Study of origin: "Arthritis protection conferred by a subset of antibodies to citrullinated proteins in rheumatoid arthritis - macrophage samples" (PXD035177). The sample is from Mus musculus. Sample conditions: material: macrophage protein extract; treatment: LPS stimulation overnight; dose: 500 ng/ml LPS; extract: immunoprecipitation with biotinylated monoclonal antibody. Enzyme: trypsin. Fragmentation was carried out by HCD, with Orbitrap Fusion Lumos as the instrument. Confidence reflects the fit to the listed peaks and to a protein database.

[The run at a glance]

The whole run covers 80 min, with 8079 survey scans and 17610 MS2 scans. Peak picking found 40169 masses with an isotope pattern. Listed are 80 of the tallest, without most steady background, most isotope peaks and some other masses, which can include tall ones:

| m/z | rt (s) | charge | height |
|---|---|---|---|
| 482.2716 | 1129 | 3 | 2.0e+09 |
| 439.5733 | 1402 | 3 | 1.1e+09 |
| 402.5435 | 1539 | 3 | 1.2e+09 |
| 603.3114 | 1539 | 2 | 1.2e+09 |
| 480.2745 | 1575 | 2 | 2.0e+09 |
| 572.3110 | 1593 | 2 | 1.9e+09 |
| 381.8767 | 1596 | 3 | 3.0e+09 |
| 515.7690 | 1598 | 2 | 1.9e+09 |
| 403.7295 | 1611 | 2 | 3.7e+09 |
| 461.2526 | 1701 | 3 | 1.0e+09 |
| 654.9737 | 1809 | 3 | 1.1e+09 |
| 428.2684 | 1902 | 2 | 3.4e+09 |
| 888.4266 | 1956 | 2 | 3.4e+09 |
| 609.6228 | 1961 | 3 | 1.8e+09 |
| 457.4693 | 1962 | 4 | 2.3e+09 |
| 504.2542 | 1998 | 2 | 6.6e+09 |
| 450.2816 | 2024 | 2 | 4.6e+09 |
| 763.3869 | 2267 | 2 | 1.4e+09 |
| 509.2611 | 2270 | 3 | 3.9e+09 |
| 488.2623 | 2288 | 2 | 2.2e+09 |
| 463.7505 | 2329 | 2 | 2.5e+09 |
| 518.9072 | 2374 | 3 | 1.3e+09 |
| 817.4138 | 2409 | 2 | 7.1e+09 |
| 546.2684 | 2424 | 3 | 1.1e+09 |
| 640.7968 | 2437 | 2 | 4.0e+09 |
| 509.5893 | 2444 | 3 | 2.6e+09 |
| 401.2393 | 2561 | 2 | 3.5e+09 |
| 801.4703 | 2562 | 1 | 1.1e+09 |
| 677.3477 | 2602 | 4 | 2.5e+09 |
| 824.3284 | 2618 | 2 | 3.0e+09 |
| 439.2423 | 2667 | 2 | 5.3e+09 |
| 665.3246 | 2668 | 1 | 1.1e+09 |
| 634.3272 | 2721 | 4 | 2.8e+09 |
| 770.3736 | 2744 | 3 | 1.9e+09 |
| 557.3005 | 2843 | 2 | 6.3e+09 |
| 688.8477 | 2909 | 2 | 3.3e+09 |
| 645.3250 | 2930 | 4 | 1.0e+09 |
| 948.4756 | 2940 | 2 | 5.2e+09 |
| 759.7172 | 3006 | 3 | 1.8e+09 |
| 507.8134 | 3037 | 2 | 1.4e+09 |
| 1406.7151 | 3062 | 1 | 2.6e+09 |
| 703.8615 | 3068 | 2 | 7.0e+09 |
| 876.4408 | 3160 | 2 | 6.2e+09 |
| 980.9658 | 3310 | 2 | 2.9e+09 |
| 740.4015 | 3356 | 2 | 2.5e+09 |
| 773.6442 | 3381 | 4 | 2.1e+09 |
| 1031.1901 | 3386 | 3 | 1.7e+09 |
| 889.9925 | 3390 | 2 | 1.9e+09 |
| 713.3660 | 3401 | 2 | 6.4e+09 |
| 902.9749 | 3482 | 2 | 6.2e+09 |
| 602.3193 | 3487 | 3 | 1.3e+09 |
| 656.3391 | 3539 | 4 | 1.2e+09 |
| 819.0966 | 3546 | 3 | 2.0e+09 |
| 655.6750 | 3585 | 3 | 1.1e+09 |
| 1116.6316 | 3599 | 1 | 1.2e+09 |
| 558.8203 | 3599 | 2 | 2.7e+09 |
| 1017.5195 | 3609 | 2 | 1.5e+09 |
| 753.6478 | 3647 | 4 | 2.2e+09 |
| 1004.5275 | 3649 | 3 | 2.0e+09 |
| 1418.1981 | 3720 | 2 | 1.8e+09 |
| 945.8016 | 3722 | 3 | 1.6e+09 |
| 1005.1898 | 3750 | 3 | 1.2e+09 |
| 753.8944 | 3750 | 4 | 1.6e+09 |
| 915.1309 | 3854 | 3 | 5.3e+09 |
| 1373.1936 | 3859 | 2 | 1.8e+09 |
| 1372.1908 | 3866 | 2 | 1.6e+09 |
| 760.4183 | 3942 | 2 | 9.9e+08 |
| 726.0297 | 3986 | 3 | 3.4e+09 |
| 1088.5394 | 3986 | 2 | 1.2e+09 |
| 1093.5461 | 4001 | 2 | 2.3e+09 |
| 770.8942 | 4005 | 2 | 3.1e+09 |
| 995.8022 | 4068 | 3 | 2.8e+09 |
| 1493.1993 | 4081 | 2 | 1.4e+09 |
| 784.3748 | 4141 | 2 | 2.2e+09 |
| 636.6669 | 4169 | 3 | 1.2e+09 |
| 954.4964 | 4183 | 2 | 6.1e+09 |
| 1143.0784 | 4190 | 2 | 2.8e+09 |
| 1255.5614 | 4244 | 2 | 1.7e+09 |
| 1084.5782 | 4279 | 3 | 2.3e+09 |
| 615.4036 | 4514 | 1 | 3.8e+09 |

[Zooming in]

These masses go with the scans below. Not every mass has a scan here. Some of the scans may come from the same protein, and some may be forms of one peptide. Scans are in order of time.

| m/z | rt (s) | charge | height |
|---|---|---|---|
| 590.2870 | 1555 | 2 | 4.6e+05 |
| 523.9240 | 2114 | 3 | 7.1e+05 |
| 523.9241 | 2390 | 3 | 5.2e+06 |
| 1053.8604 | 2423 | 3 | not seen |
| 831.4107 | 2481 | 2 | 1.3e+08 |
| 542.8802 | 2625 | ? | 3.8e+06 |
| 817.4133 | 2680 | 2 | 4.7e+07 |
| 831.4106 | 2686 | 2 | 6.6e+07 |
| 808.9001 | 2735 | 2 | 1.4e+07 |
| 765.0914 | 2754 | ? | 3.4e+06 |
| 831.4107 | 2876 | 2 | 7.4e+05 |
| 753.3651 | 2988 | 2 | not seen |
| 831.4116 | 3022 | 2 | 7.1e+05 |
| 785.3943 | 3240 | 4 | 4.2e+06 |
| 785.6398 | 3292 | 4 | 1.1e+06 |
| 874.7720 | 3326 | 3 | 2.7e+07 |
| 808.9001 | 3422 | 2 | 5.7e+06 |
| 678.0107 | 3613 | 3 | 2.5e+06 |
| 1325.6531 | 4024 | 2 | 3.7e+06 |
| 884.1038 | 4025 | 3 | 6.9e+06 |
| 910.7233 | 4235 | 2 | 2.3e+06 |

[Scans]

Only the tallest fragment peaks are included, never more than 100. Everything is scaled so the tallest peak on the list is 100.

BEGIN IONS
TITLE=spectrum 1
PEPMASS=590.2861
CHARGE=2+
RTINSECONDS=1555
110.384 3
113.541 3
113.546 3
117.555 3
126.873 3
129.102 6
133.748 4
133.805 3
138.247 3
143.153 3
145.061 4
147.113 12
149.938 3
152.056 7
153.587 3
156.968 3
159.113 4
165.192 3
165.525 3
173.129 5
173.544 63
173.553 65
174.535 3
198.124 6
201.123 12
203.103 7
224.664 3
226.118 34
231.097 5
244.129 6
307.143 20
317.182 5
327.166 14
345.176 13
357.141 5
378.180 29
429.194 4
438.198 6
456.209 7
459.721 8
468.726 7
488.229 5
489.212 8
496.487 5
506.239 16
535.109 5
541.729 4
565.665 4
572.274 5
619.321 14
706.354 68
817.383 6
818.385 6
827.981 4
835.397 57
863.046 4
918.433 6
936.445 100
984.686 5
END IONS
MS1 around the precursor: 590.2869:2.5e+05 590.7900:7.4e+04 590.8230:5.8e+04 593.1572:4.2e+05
Proposed peptide: GSVTESLQAC[Carbamidomethyl]K (toss-up); or GSVTESIQAC[Carbamidomethyl]K (toss-up)
The I/L forms fit the peaks equally well.
Protein: Alpha-enolase (Eno1, P17182) (or a close relative)
Peak annotations (top candidate): 936.445 is y8, 706.354 is y6, 835.397 is y7, 226.118 is b3-H2O, 378.180 is y3, 307.143 is y2, 506.239 is y4, 619.321 is y5, 327.166 is b4-H2O, 345.176 is b4, 147.113 is y1, 201.123 is int(VT), 459.721 is y8-H2O++, 489.212 is y4-NH3, 456.209 is b5-H2O, 468.726 is y8++, 203.103 is int(TE-CO), 129.102 is y1-H2O, 918.433 is y8-H2O, 244.129 is b3, 817.383 is y7-H2O, 173.129 is int(VT-CO), 317.182 is a4, 231.097 is int(TE), 488.229 is y4-H2O, 145.061 is b2

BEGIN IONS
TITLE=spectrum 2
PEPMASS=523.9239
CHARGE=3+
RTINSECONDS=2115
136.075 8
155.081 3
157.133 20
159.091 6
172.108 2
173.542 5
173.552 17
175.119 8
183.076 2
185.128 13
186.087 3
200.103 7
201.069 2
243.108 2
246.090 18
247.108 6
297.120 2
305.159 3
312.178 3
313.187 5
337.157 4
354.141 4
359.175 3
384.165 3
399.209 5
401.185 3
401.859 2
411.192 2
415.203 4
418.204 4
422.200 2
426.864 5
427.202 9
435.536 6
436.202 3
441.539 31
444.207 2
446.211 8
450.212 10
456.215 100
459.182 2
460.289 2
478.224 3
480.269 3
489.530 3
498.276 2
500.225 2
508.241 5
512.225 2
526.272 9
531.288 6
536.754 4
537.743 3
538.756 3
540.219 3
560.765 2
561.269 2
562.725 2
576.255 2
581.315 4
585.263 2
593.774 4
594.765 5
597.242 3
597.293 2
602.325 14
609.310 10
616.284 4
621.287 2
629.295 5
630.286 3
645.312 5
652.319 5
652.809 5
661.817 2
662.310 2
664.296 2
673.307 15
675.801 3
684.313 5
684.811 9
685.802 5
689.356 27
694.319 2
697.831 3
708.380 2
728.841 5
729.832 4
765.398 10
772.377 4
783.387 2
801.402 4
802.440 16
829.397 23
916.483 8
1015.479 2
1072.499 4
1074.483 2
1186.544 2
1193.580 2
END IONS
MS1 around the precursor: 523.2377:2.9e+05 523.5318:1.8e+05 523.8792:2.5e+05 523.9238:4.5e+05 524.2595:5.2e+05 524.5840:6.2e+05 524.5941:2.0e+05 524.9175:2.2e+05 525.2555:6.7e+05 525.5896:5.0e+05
Proposed peptide: LAQS[Formyl]NGWGVMVSHR (long shot); or LAQSNGWGVMVS[Formyl]HR (long shot)
Too few site-determining ions to place the modification firmly.
Protein: Alpha-enolase (Eno1, P17182) (or a close relative), if the peptide is right
Peak annotations (top candidate): 157.133 is a2, 185.128 is b2, 684.811 is y12-NH3++, 175.119 is y1, 159.091 is immonium W, 313.187 is b3, 728.841 is y13++, 684.313 is y12-H2O++, 399.209 is y3, 629.295 is y11++, 480.269 is y4-H2O, 312.178 is y2, 498.276 is y4

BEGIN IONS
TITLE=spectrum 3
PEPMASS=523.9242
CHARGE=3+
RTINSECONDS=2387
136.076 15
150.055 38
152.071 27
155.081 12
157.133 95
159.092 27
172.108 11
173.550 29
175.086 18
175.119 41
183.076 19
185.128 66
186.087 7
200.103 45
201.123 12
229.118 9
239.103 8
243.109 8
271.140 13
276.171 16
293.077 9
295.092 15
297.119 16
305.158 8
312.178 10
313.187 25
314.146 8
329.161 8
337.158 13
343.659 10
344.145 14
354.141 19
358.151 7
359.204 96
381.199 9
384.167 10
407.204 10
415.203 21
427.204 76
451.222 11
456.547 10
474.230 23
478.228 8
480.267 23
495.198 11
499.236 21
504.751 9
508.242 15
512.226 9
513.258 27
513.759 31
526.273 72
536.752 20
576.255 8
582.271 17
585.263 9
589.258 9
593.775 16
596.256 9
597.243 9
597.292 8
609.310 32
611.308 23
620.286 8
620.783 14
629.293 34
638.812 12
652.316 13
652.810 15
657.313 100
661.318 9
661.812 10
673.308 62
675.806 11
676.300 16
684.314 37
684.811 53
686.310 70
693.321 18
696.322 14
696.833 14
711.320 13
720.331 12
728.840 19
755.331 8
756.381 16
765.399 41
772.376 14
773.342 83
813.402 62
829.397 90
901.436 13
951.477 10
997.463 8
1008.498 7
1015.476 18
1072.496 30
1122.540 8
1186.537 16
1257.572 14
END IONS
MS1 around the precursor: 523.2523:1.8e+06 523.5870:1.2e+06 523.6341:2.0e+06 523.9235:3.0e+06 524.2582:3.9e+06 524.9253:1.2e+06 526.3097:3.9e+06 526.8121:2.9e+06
Proposed peptide: LAQSNGWGVMVS[Formyl]HR (very likely)
Protein: Alpha-enolase (Eno1, P17182) (or a close relative)
Peak annotations: 657.313 is y5, 157.133 is a2, 427.204 is y3, 526.273 is y4, 185.128 is b2, 813.402 is y7, 684.811 is y12-NH3++, 175.119 is y1, 684.314 is y12-H2O++, 629.293 is y11++, 159.092 is immonium W, 313.187 is b3, 728.840 is y13++, 693.321 is y12++, 756.381 is y6, 620.783 is y11-NH3++, 1257.572 is y11, 720.331 is y13-NH3++, 312.178 is y2, 407.204 is y7++, 620.286 is y11-H2O++, 329.161 is y5++, 358.151 is int(NGW)

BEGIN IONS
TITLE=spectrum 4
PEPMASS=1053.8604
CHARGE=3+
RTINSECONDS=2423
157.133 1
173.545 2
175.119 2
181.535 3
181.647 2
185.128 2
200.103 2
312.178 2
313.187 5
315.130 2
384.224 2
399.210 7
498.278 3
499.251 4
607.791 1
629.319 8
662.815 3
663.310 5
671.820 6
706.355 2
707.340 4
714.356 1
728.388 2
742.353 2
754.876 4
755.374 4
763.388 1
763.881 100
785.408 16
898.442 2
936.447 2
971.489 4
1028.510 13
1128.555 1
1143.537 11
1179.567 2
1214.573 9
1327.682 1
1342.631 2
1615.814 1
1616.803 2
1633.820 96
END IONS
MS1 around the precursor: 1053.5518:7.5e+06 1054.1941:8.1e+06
Proposed peptide: VNQIGSVTESLQAC[Carbamidomethyl]KLAQSN[Deamidated]GWGVMVSHR isolated at M+2 (likely); or VNQIGSVTESLQAC[Carbamidomethyl]KLAQSNGWGVMVSHR isolated at M+3 (long shot); or VNQIGSVTESIQAC[Carbamidomethyl]KLAQSNGWGVMVSHR isolated at M+3 (long shot)
Protein: Alpha-enolase (Eno1, P17182) (or a close relative)
Peak annotations (top candidate): 785.408 is y7, 1028.510 is y9, 1143.537 is y10, 629.319 is y5, 399.210 is y3, 313.187 is int(LQA), 971.489 is y8, 498.278 is y4, 728.388 is y6, 175.119 is y1, 312.178 is y2, 1615.814 is b15, 1327.682 is b13

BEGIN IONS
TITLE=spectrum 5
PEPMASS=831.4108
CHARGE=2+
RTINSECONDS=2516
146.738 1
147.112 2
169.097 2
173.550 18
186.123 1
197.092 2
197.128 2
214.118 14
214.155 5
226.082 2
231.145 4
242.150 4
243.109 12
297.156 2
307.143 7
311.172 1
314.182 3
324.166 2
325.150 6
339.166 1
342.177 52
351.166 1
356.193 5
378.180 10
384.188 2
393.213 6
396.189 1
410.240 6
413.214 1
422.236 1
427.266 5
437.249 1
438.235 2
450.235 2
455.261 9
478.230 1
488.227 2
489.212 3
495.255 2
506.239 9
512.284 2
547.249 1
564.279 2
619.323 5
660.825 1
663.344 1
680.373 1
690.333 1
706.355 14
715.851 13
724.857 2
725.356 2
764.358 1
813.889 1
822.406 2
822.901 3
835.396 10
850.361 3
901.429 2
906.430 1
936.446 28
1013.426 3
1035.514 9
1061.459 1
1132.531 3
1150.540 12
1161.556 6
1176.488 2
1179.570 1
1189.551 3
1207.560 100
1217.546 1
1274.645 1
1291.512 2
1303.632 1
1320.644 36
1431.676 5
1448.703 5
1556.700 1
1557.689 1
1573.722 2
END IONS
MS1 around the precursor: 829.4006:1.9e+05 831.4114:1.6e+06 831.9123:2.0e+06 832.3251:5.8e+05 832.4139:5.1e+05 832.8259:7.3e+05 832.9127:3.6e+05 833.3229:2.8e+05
Proposed peptide: VNQIGS[Formyl]VTESLQAC[Carbamidomethyl]K (toss-up); or VNQIGS[Formyl]VTESIQAC[Carbamidomethyl]K (toss-up)
The I/L forms fit the peaks equally well.
Protein: Alpha-enolase (Eno1, P17182) (or a close relative)
Peak annotations (top candidate): 1207.560 is y11, 342.177 is b3, 1320.644 is y12, 936.446 is y8, 706.355 is y6, 214.118 is b2, 715.851 is y13-H2O++, 1150.540 is y10, 243.109 is int(NQ), 835.396 is y7, 378.180 is y3, 506.239 is y4, 455.261 is b4, 1035.514 is y9, 307.143 is y2, 325.150 is b3-NH3, 619.323 is y5, 1431.676 is y13-NH3, 356.193 is int(NQI), 214.155 is int(QI-CO), 427.266 is a4, 1448.703 is y13, 242.150 is int(QI), 489.212 is y4-NH3, 822.901 is parent-NH3++, 1189.551 is y11-H2O, 1132.531 is y10-H2O, 314.182 is a3, 147.112 is y1, 822.406 is parent-H2O++, 197.092 is b2-NH3, 725.356 is y13++ isotope, 438.235 is b4-NH3, 488.227 is y4-H2O, 324.166 is b3-H2O, 512.284 is b5, 495.255 is b5-NH3, 724.857 is y13++, 186.123 is a2, 413.214 is int(NQIG), 437.249 is b4-H2O, 660.825 is y12++

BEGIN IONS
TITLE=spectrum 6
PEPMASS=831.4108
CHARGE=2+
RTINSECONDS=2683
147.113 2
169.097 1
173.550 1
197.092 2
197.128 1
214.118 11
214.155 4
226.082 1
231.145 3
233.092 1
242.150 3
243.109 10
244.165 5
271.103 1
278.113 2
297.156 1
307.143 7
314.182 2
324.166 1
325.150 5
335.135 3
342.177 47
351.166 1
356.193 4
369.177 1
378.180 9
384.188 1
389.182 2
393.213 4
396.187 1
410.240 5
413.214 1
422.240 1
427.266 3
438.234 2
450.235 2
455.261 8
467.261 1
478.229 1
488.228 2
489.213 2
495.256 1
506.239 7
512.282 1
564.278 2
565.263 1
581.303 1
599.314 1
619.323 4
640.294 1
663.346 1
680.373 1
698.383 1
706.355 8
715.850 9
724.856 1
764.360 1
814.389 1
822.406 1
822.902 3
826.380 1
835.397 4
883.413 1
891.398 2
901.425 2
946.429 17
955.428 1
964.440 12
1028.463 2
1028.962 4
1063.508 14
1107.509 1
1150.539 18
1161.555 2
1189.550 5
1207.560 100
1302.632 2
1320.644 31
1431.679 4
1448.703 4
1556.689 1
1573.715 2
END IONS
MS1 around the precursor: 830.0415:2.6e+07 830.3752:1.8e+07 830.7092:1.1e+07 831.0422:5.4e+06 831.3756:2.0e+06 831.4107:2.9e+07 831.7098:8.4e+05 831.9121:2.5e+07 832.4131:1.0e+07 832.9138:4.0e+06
Proposed peptide: VNQIGSVT[Formyl]ESLQAC[Carbamidomethyl]K (toss-up); or VNQIGSVT[Formyl]ESIQAC[Carbamidomethyl]K (toss-up)
The I/L forms fit the peaks equally well.
Protein: Alpha-enolase (Eno1, P17182) (or a close relative)
Peak annotations (top candidate): 1207.560 is y11, 342.177 is b3, 1320.644 is y12, 1150.539 is y10, 946.429 is y8-H2O, 1063.508 is y9, 964.440 is y8, 214.118 is b2, 243.109 is int(NQ), 378.180 is y3, 715.850 is y13-H2O++, 706.355 is y6, 455.261 is b4, 506.239 is y4, 307.143 is y2, 325.150 is b3-NH3, 1189.550 is y11-H2O, 214.155 is int(QI-CO), 835.397 is y7, 619.323 is y5, 356.193 is int(NQI), 1448.703 is y13, 1431.679 is y13-NH3, 427.266 is a4, 242.150 is int(QI), 822.902 is parent-NH3++, 489.213 is y4-NH3, 147.113 is y1, 197.092 is b2-NH3, 314.182 is a3, 438.234 is b4-NH3, 488.228 is y4-H2O, 1302.632 is y12-H2O, 512.282 is b5, 495.256 is b5-NH3, 724.856 is y13++, 822.406 is parent-H2O++, 581.303 is b6-H2O, 413.214 is int(NQIG), 324.166 is b3-H2O, 599.314 is b6, 680.373 is b7-H2O, 698.383 is b7

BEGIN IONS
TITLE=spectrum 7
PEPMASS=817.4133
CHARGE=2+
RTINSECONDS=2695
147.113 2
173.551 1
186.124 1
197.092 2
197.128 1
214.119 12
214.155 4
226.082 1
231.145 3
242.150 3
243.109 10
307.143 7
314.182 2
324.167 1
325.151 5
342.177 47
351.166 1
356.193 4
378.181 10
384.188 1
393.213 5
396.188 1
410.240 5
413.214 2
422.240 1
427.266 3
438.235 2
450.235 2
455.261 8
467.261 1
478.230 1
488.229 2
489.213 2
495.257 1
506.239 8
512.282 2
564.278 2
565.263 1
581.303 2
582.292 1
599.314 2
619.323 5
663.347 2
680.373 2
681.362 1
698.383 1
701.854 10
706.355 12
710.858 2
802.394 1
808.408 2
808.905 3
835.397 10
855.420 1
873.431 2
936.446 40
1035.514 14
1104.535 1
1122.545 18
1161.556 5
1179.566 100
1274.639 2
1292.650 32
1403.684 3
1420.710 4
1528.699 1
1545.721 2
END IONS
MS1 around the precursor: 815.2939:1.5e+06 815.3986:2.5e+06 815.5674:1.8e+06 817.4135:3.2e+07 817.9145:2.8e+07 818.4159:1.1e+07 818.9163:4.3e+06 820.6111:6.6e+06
Proposed peptide: VNQIGSVTESLQAC[Carbamidomethyl]K (likely); or VNQIGSVTESIQAC[Carbamidomethyl]K (long shot)
The I/L forms fit the peaks equally well.
Protein: Alpha-enolase (Eno1, P17182) (or a close relative)
Peak annotations (top candidate): 1179.566 is y11, 342.177 is b3, 936.446 is y8, 1292.650 is y12, 1122.545 is y10, 1035.514 is y9, 214.119 is b2, 706.355 is y6, 835.397 is y7, 378.181 is y3, 701.854 is y13-H2O++, 243.109 is int(NQ), 506.239 is y4, 455.261 is b4, 307.143 is y2, 1161.556 is y11-H2O, 325.151 is b3-NH3, 619.323 is y5, 214.155 is int(QI-CO), 356.193 is int(NQI), 1420.710 is y13, 1403.684 is y13-NH3, 427.266 is a4, 242.150 is int(QI), 808.905 is parent-NH3++, 489.213 is y4-NH3, 197.092 is b2-NH3, 314.182 is a3, 438.235 is b4-NH3, 680.373 is b7-H2O, 581.303 is b6-H2O, 147.113 is y1, 710.858 is y13++, 1274.639 is y12-H2O, 599.314 is b6, 488.229 is y4-H2O, 512.282 is b5, 413.214 is int(NQIG), 808.408 is parent-H2O++, 495.257 is b5-NH3, 698.383 is b7, 681.362 is b7-NH3, 324.167 is b3-H2O, 186.124 is a2, 582.292 is b6-NH3, 1104.535 is y10-H2O

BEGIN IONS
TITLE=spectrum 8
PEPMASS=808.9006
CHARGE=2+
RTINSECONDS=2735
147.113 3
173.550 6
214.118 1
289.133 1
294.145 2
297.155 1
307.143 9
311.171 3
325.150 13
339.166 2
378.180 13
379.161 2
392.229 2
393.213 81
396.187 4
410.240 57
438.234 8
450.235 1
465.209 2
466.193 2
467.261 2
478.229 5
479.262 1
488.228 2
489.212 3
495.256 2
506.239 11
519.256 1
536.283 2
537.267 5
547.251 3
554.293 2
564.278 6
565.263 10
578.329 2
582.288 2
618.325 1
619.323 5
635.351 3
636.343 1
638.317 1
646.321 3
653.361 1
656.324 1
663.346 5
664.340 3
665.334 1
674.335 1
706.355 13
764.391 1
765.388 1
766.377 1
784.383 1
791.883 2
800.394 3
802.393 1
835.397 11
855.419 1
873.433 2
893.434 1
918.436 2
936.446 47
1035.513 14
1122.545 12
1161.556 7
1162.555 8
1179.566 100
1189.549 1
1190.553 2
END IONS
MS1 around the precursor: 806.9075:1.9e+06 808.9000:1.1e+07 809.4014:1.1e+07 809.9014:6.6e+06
Proposed peptide: VNQ[Ammonia-loss]IGSVTESLQAC[Carbamidomethyl]K (long shot); or VNQ[Ammonia-loss]IGSVTESIQAC[Carbamidomethyl]K (long shot); or VN[Ammonia-loss]QIGSVTESLQAC[Carbamidomethyl]K (long shot)
Protein: Alpha-enolase (Eno1, P17182) (or a close relative), if the peptide is right
Peak annotations (top candidate): 1179.566 is y11, 410.240 is a4, 936.446 is y8, 1035.513 is y9, 706.355 is y6, 378.180 is y3, 325.150 is b3, 1122.545 is y10, 506.239 is y4, 835.397 is y7, 565.263 is b6-NH3, 307.143 is y2, 438.234 is b4, 1162.555 is y11-H2O isotope, 1161.556 is y11-H2O, 564.278 is b6-H2O, 619.323 is y5, 478.229 is b5-NH3, 663.346 is b7-H2O, 396.187 is int(NQ[Ammonia-loss]IG), 489.212 is y4-NH3, 800.394 is parent-NH3++, 147.113 is y1, 488.228 is y4-H2O, 467.261 is a5, 339.166 is int(NQ[Ammonia-loss]I), 582.288 is b6, 495.256 is b5, 554.293 is a6, 918.436 is y8-H2O, 297.155 is a3, 638.317 is y12-NH3++, 289.133 is y2-H2O, 214.118 is b2, 893.434 is b9-H2O, 764.391 is b8-H2O

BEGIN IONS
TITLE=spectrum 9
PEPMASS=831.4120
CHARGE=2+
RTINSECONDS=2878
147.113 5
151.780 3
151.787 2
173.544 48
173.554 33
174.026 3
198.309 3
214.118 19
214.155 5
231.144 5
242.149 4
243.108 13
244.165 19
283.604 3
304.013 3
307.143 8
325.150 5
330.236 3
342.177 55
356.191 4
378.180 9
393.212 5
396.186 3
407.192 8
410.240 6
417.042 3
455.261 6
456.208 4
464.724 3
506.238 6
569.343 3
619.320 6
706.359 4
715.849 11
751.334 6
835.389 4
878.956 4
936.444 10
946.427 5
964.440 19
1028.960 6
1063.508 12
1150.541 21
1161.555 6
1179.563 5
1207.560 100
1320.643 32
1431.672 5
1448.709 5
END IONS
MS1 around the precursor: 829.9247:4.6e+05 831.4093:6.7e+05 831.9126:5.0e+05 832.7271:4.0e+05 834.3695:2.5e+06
Proposed peptide: VNQIGSVT[Formyl]ESLQAC[Carbamidomethyl]K (toss-up); or VNQIGSVT[Formyl]ESIQAC[Carbamidomethyl]K (toss-up)
The I/L forms fit the peaks equally well.
Protein: Alpha-enolase (Eno1, P17182) (or a close relative)
Peak annotations (top candidate): 1207.560 is y11, 342.177 is b3, 1320.643 is y12, 1150.541 is y10, 964.440 is y8, 214.118 is b2, 243.108 is int(NQ), 1063.508 is y9, 715.849 is y13-H2O++, 378.180 is y3, 307.143 is y2, 455.261 is b4, 506.238 is y4, 619.320 is y5, 325.150 is b3-NH3, 946.427 is y8-H2O, 214.155 is int(QI-CO), 147.113 is y1, 1431.672 is y13-NH3, 1448.709 is y13, 356.191 is int(NQI), 835.389 is y7, 242.149 is int(QI), 706.359 is y6

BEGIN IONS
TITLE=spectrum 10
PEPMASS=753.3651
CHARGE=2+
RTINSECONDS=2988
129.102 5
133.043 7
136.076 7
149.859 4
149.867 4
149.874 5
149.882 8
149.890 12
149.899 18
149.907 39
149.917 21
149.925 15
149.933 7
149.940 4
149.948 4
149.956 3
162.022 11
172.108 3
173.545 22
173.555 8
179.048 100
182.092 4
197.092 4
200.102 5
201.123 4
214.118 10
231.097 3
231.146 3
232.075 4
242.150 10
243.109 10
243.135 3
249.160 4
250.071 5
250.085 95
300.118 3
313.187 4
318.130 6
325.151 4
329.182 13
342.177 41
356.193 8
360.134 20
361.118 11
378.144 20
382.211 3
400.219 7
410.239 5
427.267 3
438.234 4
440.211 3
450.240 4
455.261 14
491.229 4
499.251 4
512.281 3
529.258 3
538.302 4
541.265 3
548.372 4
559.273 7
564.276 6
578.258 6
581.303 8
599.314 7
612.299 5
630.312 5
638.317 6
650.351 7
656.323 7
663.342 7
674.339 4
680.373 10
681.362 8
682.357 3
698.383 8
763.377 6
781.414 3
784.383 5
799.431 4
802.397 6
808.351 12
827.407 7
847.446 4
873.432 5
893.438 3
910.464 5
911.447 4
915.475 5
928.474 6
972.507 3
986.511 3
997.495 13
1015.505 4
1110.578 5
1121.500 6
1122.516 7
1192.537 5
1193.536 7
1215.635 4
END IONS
Proposed peptide: VNQIGSVTESLQAC[Carbamidomethyl] (toss-up); or VNQIGSVTESIQAC[Carbamidomethyl] (toss-up)
The I/L forms fit the peaks equally well.
Protein: Alpha-enolase (Eno1, P17182) (or a close relative)
Peak annotations (top candidate): 179.048 is y1, 250.085 is y2, 342.177 is b3, 378.144 is y3, 360.134 is y3-H2O, 455.261 is b4, 329.182 is int(SLQ), 997.495 is b10-H2O, 808.351 is y7, 361.118 is y3-NH3, 243.109 is int(NQ), 242.150 is int(QI), 680.373 is b7-H2O, 214.118 is b2, 698.383 is b7, 681.362 is b7-NH3, 356.193 is int(NQI), 581.303 is b6-H2O, 133.043 is immonium C(cam), 400.219 is int(SLQA), 599.314 is b6, 578.258 is y5, 318.130 is int(TES), 928.474 is b9, 910.464 is b9-H2O, 1110.578 is b11-H2O, 200.102 is int(QA), 313.187 is int(LQA), 491.229 is y4, 325.151 is b3-NH3, 201.123 is int(VT), 232.075 is y2-H2O, 438.234 is b4-NH3, 911.447 is b9-NH3, 799.431 is b8, 197.092 is b2-NH3, 1015.505 is b10, 172.108 is int(QA-CO), 231.097 is int(TE), 781.414 is b8-H2O, 512.281 is b5, 427.267 is a4, 300.118 is int(TES-H2O)

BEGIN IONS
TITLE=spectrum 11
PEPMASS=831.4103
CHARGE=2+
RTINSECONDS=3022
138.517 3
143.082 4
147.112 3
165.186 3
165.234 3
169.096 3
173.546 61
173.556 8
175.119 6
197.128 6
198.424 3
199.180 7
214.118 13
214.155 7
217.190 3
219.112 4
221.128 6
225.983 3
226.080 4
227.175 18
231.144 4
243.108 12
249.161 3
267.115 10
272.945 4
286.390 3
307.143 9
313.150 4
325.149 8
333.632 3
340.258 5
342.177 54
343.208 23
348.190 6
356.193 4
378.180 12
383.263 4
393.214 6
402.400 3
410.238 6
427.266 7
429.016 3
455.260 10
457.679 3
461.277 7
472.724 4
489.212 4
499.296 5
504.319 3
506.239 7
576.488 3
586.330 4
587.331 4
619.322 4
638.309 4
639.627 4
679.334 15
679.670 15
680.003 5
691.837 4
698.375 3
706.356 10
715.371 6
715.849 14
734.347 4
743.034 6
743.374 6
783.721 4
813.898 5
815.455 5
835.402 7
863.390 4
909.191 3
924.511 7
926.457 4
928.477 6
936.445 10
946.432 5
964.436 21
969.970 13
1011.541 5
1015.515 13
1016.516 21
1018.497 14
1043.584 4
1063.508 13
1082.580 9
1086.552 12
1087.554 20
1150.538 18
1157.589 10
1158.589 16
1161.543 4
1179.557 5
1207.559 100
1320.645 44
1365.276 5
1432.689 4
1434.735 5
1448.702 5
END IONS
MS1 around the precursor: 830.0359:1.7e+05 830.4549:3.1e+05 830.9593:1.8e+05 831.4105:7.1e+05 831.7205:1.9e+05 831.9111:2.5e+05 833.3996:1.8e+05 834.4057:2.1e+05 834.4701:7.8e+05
Proposed peptide: VNQIGSVTES[Formyl]LQAC[Carbamidomethyl]K (toss-up); or VNQIGSVTES[Formyl]IQAC[Carbamidomethyl]K (toss-up); or VNQIGSVT[Formyl]ESLQAC[Carbamidomethyl]K (long shot)
Protein: Alpha-enolase (Eno1, P17182) (or a close relative)
Peak annotations (top candidate): 1207.559 is y11, 342.177 is b3, 1320.645 is y12, 964.436 is y8, 1150.538 is y10, 715.849 is y13-H2O++, 1063.508 is y9, 214.118 is b2, 378.180 is y3, 455.260 is b4, 307.143 is y2, 325.149 is b3-NH3, 506.239 is y4, 427.266 is a4, 928.477 is b9, 946.432 is y8-H2O, 1448.702 is y13, 489.212 is y4-NH3, 863.390 is y7, 734.347 is y6, 356.193 is int(NQI), 619.322 is y5, 698.375 is b7, 147.112 is y1

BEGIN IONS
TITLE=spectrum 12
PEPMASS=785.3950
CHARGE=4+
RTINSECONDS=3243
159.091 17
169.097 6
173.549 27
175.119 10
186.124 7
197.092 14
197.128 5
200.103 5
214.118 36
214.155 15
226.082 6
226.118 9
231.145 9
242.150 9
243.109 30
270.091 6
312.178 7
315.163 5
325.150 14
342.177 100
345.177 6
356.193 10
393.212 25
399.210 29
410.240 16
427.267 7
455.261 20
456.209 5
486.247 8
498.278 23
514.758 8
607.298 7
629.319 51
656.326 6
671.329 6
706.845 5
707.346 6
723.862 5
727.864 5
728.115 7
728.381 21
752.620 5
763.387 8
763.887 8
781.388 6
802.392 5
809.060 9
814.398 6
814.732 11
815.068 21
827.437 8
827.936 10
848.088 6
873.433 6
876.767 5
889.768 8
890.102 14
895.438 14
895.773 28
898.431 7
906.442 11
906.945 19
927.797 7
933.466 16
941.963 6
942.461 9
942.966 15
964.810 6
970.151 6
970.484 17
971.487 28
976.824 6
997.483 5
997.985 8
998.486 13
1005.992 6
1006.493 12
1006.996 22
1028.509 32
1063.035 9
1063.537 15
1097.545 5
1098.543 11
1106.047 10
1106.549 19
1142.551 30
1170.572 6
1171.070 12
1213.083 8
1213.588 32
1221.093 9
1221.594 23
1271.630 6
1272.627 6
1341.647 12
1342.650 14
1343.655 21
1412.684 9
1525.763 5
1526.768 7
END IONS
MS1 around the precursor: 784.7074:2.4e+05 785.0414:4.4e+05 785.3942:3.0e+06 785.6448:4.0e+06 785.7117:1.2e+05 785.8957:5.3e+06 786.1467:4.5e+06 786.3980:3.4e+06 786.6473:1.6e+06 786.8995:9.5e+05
Proposed peptide: VNQIGSVTESLQAC[Carbamidomethyl]KLAQS[Dehydrated]NGWGVMVSHR (toss-up); or VNQIGSVTESIQAC[Carbamidomethyl]KLAQS[Dehydrated]NGWGVMVSHR (toss-up)
The I/L forms fit the peaks equally well.
Protein: Alpha-enolase (Eno1, P17182) (or a close relative)
Peak annotations (top candidate): 342.177 is b3, 629.319 is y5, 214.118 is b2, 1028.509 is y9, 243.109 is int(NQ), 1142.551 is y10, 399.210 is y3, 971.487 is y8, 895.773 is y25+++ isotope, 393.212 is y7++, 1221.594 is y22++ isotope, 498.278 is y4, 1006.996 is y18++ 2nd isotope, 728.381 is y6, 815.068 is y22+++ 2nd isotope, 455.261 is b4, 906.945 is y16++ isotope, 1106.549 is y20++ isotope, 159.091 is immonium W, 214.155 is int(QI-CO), 942.966 is y17++ 2nd isotope, 1342.650 is y25++, 325.150 is b3-NH3, 197.092 is b2-NH3, 895.438 is y25+++, 998.486 is b10-NH3, 1006.493 is y18++ isotope, 1171.070 is y21++ isotope, 906.442 is y16++, 814.732 is y22+++ isotope, 1106.047 is y20++, 175.119 is y1, 356.193 is int(NQI), 1221.093 is y22++, 242.150 is int(QI), 942.461 is y17++ isotope, 486.247 is y8++, 514.758 is y9++, 186.124 is a2, 312.178 is y2, 427.267 is a4, 941.963 is y17++, 1005.992 is y18++, 814.398 is y22+++, 1170.572 is y21++, 345.177 is int(GSVT), 1097.545 is y20-NH3++, 315.163 is y5++, 200.103 is int(QA)

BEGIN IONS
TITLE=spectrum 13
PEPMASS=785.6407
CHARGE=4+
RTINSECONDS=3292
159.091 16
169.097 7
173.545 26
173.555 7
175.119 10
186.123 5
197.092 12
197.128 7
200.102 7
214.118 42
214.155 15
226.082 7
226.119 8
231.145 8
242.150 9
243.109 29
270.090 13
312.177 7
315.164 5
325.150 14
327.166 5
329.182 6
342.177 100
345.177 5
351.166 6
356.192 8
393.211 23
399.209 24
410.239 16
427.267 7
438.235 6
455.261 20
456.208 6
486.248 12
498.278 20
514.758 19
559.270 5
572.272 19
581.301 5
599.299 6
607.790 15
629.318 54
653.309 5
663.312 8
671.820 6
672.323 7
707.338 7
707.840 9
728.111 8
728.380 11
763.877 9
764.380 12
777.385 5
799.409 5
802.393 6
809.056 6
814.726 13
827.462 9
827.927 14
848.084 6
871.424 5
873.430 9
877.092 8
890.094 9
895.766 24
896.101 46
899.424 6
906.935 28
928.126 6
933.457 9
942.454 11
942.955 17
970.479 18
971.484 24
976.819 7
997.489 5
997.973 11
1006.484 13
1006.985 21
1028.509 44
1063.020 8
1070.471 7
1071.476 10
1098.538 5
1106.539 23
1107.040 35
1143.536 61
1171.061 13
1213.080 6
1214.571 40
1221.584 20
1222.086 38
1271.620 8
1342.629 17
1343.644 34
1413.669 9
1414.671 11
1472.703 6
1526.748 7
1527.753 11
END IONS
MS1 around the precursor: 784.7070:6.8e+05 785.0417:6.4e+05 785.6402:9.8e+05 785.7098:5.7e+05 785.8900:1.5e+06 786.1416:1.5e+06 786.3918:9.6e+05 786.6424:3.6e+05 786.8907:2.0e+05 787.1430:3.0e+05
Proposed peptide: VNQIGSVTESLQAC[Carbamidomethyl]KLAQSN[Ammonia-loss]GWGVMVSHR (long shot); or VNQIGSVTESLQAC[Carbamidomethyl]KLAQ[Ammonia-loss]SNGWGVMVSHR (long shot); or VNQIGSVTESIQAC[Carbamidomethyl]KLAQ[Ammonia-loss]SNGWGVMVSHR (long shot)
Protein: Alpha-enolase (Eno1, P17182) (or a close relative), if the peptide is right
Peak annotations (top candidate): 342.177 is b3, 629.318 is y5, 896.101 is y25+++ isotope, 1028.509 is y9, 214.118 is b2, 1222.086 is y22++ isotope, 1107.040 is y20++ isotope, 243.109 is int(NQ), 906.935 is y16++, 971.484 is y8, 399.209 is y3, 895.766 is y25+++, 1106.539 is y20++, 393.211 is y7++, 1006.985 is y18++ isotope, 455.261 is b4, 498.278 is y4, 1221.584 is y22++, 514.758 is y9++, 942.955 is y17++ isotope, 159.091 is immonium W, 214.155 is int(QI-CO), 325.150 is b3-NH3, 1006.484 is y18++, 1171.061 is y21++, 814.726 is y22+++, 197.092 is b2-NH3, 486.248 is y8++, 942.454 is y17++, 997.973 is y18-NH3++, 728.380 is y6, 175.119 is y1, 242.150 is int(QI), 933.457 is y26+++, 356.192 is int(NQI), 1063.020 is y19++, 427.267 is a4, 200.102 is int(QA), 312.177 is y2, 1213.080 is y22-NH3++, 329.182 is int(SLQ), 438.235 is b4-NH3, 581.301 is b6-H2O, 315.164 is y5++, 799.409 is b15-H2O++, 345.177 is int(GSVT), 186.123 is a2, 997.489 is b10-H2O

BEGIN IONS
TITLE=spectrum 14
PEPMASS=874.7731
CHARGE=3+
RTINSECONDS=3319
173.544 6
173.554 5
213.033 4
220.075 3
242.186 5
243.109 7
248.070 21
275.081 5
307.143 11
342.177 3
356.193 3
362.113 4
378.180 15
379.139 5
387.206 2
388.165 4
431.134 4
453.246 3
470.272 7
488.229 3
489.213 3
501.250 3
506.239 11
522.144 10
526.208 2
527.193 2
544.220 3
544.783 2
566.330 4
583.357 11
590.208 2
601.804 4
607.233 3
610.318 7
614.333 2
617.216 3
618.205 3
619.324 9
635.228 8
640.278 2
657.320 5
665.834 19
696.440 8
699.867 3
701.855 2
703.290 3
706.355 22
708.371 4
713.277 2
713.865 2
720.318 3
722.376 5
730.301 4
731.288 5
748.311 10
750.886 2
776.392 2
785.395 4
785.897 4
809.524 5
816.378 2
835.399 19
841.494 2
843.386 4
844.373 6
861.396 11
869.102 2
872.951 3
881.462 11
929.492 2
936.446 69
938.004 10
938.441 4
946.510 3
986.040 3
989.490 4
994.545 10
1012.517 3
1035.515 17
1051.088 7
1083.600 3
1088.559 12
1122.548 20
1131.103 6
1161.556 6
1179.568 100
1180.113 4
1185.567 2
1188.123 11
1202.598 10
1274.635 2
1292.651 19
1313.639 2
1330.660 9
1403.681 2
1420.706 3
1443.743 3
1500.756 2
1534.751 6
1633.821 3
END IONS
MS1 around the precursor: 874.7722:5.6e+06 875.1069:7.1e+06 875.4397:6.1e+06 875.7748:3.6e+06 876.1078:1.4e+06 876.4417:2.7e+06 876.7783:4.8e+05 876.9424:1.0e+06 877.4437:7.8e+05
Proposed peptide: SC[Carbamidomethyl]NC[Carbamidomethyl]LLLKVNQIGSVTESLQAC[Carbamidomethyl]K (near certain)
Protein: Alpha-enolase (Eno1, P17182)
Peak annotations: 1179.568 is y11, 936.446 is y8, 706.355 is y6, 248.070 is b2, 1122.548 is y10, 835.399 is y7, 1292.651 is y12, 665.834 is b11++, 1035.515 is y9, 378.180 is y3, 1088.559 is b9, 881.462 is y16++, 307.143 is y2, 1188.123 is y21++, 506.239 is y4, 861.396 is b7, 522.144 is b4, 938.004 is y17++, 1202.598 is b10, 748.311 is b6, 994.545 is y18++, 1330.660 is b11, 619.324 is y5, 635.228 is b5, 243.109 is int(NQ), 470.272 is int(KVNQ), 1051.088 is y19++, 1161.556 is y11-H2O, 844.373 is b7-NH3, 1131.103 is y20++, 1534.751 is y14, 731.288 is b6-NH3, 275.081 is int(C[Carbamidomethyl]N), 657.320 is b11-NH3++, 242.186 is int(LK), 722.376 is b12++, 601.804 is b10++, 362.113 is b3, 785.897 is b14-H2O++ isotope, 388.165 is int(NC[Carbamidomethyl]L), 730.301 is b6-H2O, 785.395 is b14-H2O++, 989.490 is b8, 843.386 is b7-H2O, 607.233 is a5, 489.213 is y4-NH3, 986.040 is y18-NH3++, 1633.821 is y15, 1420.706 is y13, 1443.743 is b12, 342.177 is int(VNQ), 220.075 is a2, 618.205 is b5-NH3, 501.250 is int(NC[Carbamidomethyl]LL), 617.216 is b5-H2O, 356.193 is int(NQI), 720.318 is a6, 488.229 is y4-H2O, 872.951 is y16-NH3++, 929.492 is y17-NH3++, 1313.639 is b11-NH3, 1274.635 is y12-H2O, 701.855 is y13-H2O++, 387.206 is int(C[Carbamidomethyl]LL), 750.886 is b13++, 869.102 is parent-NH3+++, 713.865 is b12-NH3++, 1403.681 is y13-NH3, 1500.756 is b13, 544.783 is b9++, 1185.567 is b10-NH3

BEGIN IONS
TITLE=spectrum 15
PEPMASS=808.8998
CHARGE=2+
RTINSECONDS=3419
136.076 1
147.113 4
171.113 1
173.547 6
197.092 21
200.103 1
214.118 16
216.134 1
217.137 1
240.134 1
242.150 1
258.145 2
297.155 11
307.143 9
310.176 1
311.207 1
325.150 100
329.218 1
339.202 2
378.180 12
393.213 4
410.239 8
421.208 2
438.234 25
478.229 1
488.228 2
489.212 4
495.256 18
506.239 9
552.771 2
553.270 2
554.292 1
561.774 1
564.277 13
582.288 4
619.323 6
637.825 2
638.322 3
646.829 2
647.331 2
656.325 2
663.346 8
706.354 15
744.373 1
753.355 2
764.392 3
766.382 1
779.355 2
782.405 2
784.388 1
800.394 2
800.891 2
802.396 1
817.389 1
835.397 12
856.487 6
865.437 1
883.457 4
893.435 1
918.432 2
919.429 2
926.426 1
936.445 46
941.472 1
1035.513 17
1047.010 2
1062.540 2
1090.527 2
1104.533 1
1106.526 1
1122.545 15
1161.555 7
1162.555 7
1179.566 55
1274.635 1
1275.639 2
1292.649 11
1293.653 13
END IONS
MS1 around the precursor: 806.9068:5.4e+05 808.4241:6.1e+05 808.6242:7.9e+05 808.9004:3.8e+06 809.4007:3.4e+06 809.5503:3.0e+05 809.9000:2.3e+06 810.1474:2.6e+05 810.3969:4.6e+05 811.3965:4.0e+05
Proposed peptide: VNQ[Ammonia-loss]IGSVTESLQAC[Carbamidomethyl]K (toss-up); or VN[Ammonia-loss]QIGSVTESLQAC[Carbamidomethyl]K (long shot); or VN[Ammonia-loss]QIGSVTESIQAC[Carbamidomethyl]K (long shot)
Protein: Alpha-enolase (Eno1, P17182) (or a close relative), if the peptide is right
Peak annotations (top candidate): 325.150 is b3, 1179.566 is y11, 936.445 is y8, 438.234 is b4, 197.092 is b2-NH3, 495.256 is b5, 1035.513 is y9, 214.118 is b2, 706.354 is y6, 1122.545 is y10, 564.277 is b6-H2O, 1293.653 is y12 isotope, 378.180 is y3, 835.397 is y7, 297.155 is a3, 1292.649 is y12, 506.239 is y4, 307.143 is y2, 410.239 is a4, 663.346 is b7-H2O, 1162.555 is y11-H2O isotope, 1161.555 is y11-H2O, 619.323 is y5, 582.288 is b6, 147.113 is y1, 489.212 is y4-NH3, 764.392 is b8-H2O, 638.322 is y12-NH3++, 488.228 is y4-H2O, 800.891 is parent-NH3++ isotope, 782.405 is b8, 647.331 is y12++ isotope, 646.829 is y12++, 919.429 is y8-H2O isotope, 553.270 is y10-H2O++ isotope, 637.825 is y12-H2O++, 258.145 is int(IGS), 552.771 is y10-H2O++, 918.432 is y8-H2O, 421.208 is b4-NH3, 800.394 is parent-NH3++, 561.774 is y10++, 1274.635 is y12-H2O, 478.229 is b5-NH3, 242.150 is int(LQ), 240.134 is int(IGS-H2O), 893.435 is b9-H2O, 817.389 is y7-H2O, 554.292 is a6, 1104.533 is y10-H2O, 200.103 is int(QA), 171.113 is int(IG)

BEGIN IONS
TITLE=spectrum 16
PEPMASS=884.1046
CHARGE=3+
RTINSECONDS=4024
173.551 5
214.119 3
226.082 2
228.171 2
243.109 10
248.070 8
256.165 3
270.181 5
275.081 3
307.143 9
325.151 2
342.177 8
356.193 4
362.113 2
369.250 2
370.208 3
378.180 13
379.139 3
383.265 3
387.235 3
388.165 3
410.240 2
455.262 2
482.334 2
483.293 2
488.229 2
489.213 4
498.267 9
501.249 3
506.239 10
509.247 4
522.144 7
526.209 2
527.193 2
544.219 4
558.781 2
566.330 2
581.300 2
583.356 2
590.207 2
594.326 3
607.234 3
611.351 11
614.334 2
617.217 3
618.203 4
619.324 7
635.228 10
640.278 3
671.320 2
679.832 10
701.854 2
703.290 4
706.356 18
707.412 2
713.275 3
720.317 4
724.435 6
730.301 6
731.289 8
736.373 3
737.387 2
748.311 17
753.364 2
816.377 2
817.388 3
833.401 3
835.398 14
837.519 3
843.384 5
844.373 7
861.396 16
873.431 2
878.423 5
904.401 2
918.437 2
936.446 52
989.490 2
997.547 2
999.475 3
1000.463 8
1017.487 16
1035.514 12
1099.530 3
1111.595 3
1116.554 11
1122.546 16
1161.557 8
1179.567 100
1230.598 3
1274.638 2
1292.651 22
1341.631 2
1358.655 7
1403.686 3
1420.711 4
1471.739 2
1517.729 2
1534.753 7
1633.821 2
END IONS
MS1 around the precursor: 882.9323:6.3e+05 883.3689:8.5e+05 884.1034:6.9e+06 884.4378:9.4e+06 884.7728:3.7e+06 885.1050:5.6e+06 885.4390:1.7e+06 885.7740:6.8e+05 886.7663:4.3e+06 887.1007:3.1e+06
Relative to scan 14, this peptide measures about 27.99 Da heavier. Recurring here: scan 14's y8, y9, y10, y11, y12, y13, y14 and y15. Shifted by that mass, divided by the ion's charge: scan 14's b8 to 1017.487, b9 to 1116.554, b9++ to 558.781, b10 to 1230.598, b11 to 1358.655.
Proposed peptide: SC[Carbamidomethyl]NC[Carbamidomethyl]LLLK[Formyl]VNQIGSVTESLQAC[Carbamidomethyl]K (very likely)
Protein: Alpha-enolase (Eno1, P17182)
Peak annotations: 1179.567 is y11, 936.446 is y8, 1292.651 is y12, 706.356 is y6, 748.311 is b6, 1017.487 is b8, 861.396 is b7, 1122.546 is y10, 835.398 is y7, 378.180 is y3, 1035.514 is y9, 1116.554 is b9, 243.109 is int(NQ), 506.239 is y4, 679.832 is b11++, 635.228 is b5, 307.143 is y2, 498.267 is int(K[Formyl]VNQ), 1000.463 is b8-NH3, 342.177 is int(VNQ), 1161.557 is y11-H2O, 731.289 is b6-NH3, 248.070 is b2, 1358.655 is b11, 522.144 is b4, 844.373 is b7-NH3, 619.324 is y5, 1534.753 is y14, 730.301 is b6-H2O, 270.181 is int(LK[Formyl]), 878.423 is parent-NH3+++, 843.384 is b7-H2O, 509.247 is b8++, 1420.711 is y13, 356.193 is int(NQI), 618.203 is b5-NH3, 489.213 is y4-NH3, 720.317 is a6, 383.265 is int(LLK[Formyl]), 1099.530 is b9-NH3, 617.217 is b5-H2O, 370.208 is int(K[Formyl]VN), 999.475 is b8-H2O, 256.165 is int(K[Formyl]V), 214.119 is int(VN), 607.234 is a5, 1403.686 is y13-NH3, 817.388 is y7-H2O, 501.249 is int(NC[Carbamidomethyl]LL), 275.081 is int(C[Carbamidomethyl]N), 833.401 is a7, 736.373 is b12++, 388.165 is int(NC[Carbamidomethyl]L), 1230.598 is b10, 488.229 is y4-H2O, 1341.631 is b11-NH3, 362.113 is b3, 455.262 is int(VNQI), 369.250 is int(LK[Formyl]V), 1274.638 is y12-H2O, 228.171 is int(K[Formyl]V-CO), 483.293 is int(LK[Formyl]VN), 1471.739 is b12, 1633.821 is y15, 671.320 is b11-NH3++, 1517.729 is y14-NH3, 989.490 is a8, 701.854 is y13-H2O++, 918.437 is y8-H2O, 482.334 is int(LLK[Formyl]V), 558.781 is b9++

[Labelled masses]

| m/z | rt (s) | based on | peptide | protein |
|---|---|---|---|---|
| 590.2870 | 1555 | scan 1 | GSVTESLQAC[Carbamidomethyl]K (I or L uncertain) | Eno1 (or a close relative) |
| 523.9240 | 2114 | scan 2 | LAQS[Formyl]NGWGVMVSHR (only a guess) | Eno1 (or a close relative), if the peptide is right |
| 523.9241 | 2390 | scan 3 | LAQSNGWGVMVS[Formyl]HR | Eno1 (or a close relative) |
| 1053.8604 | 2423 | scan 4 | VNQIGSVTESLQAC[Carbamidomethyl]KLAQSN[Deamidated]GWGVMVSHR isolated at M+2 (I or L uncertain) | Eno1 (or a close relative) |
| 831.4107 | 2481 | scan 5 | VNQIGS[Formyl]VTESLQAC[Carbamidomethyl]K (I or L uncertain) | Eno1 (or a close relative) |
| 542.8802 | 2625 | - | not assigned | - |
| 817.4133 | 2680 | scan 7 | VNQIGSVTESLQAC[Carbamidomethyl]K (I or L uncertain) | Eno1 (or a close relative) |
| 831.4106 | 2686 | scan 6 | VNQIGSVT[Formyl]ESLQAC[Carbamidomethyl]K (I or L uncertain) | Eno1 (or a close relative) |
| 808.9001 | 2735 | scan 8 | VNQ[Ammonia-loss]IGSVTESLQAC[Carbamidomethyl]K (only a guess) | Eno1 (or a close relative), if the peptide is right |
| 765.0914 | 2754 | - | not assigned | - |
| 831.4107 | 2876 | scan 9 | VNQIGSVT[Formyl]ESLQAC[Carbamidomethyl]K (I or L uncertain) | Eno1 (or a close relative) |
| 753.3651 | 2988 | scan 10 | VNQIGSVTESLQAC[Carbamidomethyl] (I or L uncertain) | Eno1 (or a close relative) |
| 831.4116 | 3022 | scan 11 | VNQIGSVTES[Formyl]LQAC[Carbamidomethyl]K (site uncertain) | Eno1 (or a close relative) |
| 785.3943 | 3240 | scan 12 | VNQIGSVTESLQAC[Carbamidomethyl]KLAQS[Dehydrated]NGWGVMVSHR (I or L uncertain) | Eno1 (or a close relative) |
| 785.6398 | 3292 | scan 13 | VNQIGSVTESLQAC[Carbamidomethyl]KLAQSN[Ammonia-loss]GWGVMVSHR (only a guess) | Eno1 (or a close relative), if the peptide is right |
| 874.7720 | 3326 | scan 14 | SC[Carbamidomethyl]NC[Carbamidomethyl]LLLKVNQIGSVTESLQAC[Carbamidomethyl]K | Eno1 |
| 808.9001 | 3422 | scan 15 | VNQ[Ammonia-loss]IGSVTESLQAC[Carbamidomethyl]K (only a guess) | Eno1 (or a close relative), if the peptide is right |
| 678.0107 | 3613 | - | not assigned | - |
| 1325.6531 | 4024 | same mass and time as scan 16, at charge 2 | SC[Carbamidomethyl]NC[Carbamidomethyl]LLLK[Formyl]VNQIGSVTESLQAC[Carbamidomethyl]K | Eno1 |
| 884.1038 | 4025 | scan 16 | SC[Carbamidomethyl]NC[Carbamidomethyl]LLLK[Formyl]VNQIGSVTESLQAC[Carbamidomethyl]K | Eno1 |
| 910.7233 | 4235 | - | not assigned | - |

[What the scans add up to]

- Scans 1, 3, 4, 5, 6, 7, 9, 10, 11, 12, 14 and 16: 6 peptides of Alpha-enolase (Eno1, P17182). These scans cover residues 336-372 of its 434 residues. 5 of the peptides could also come from a close relative. Scans 2, 8, 13 and 15 may belong here too.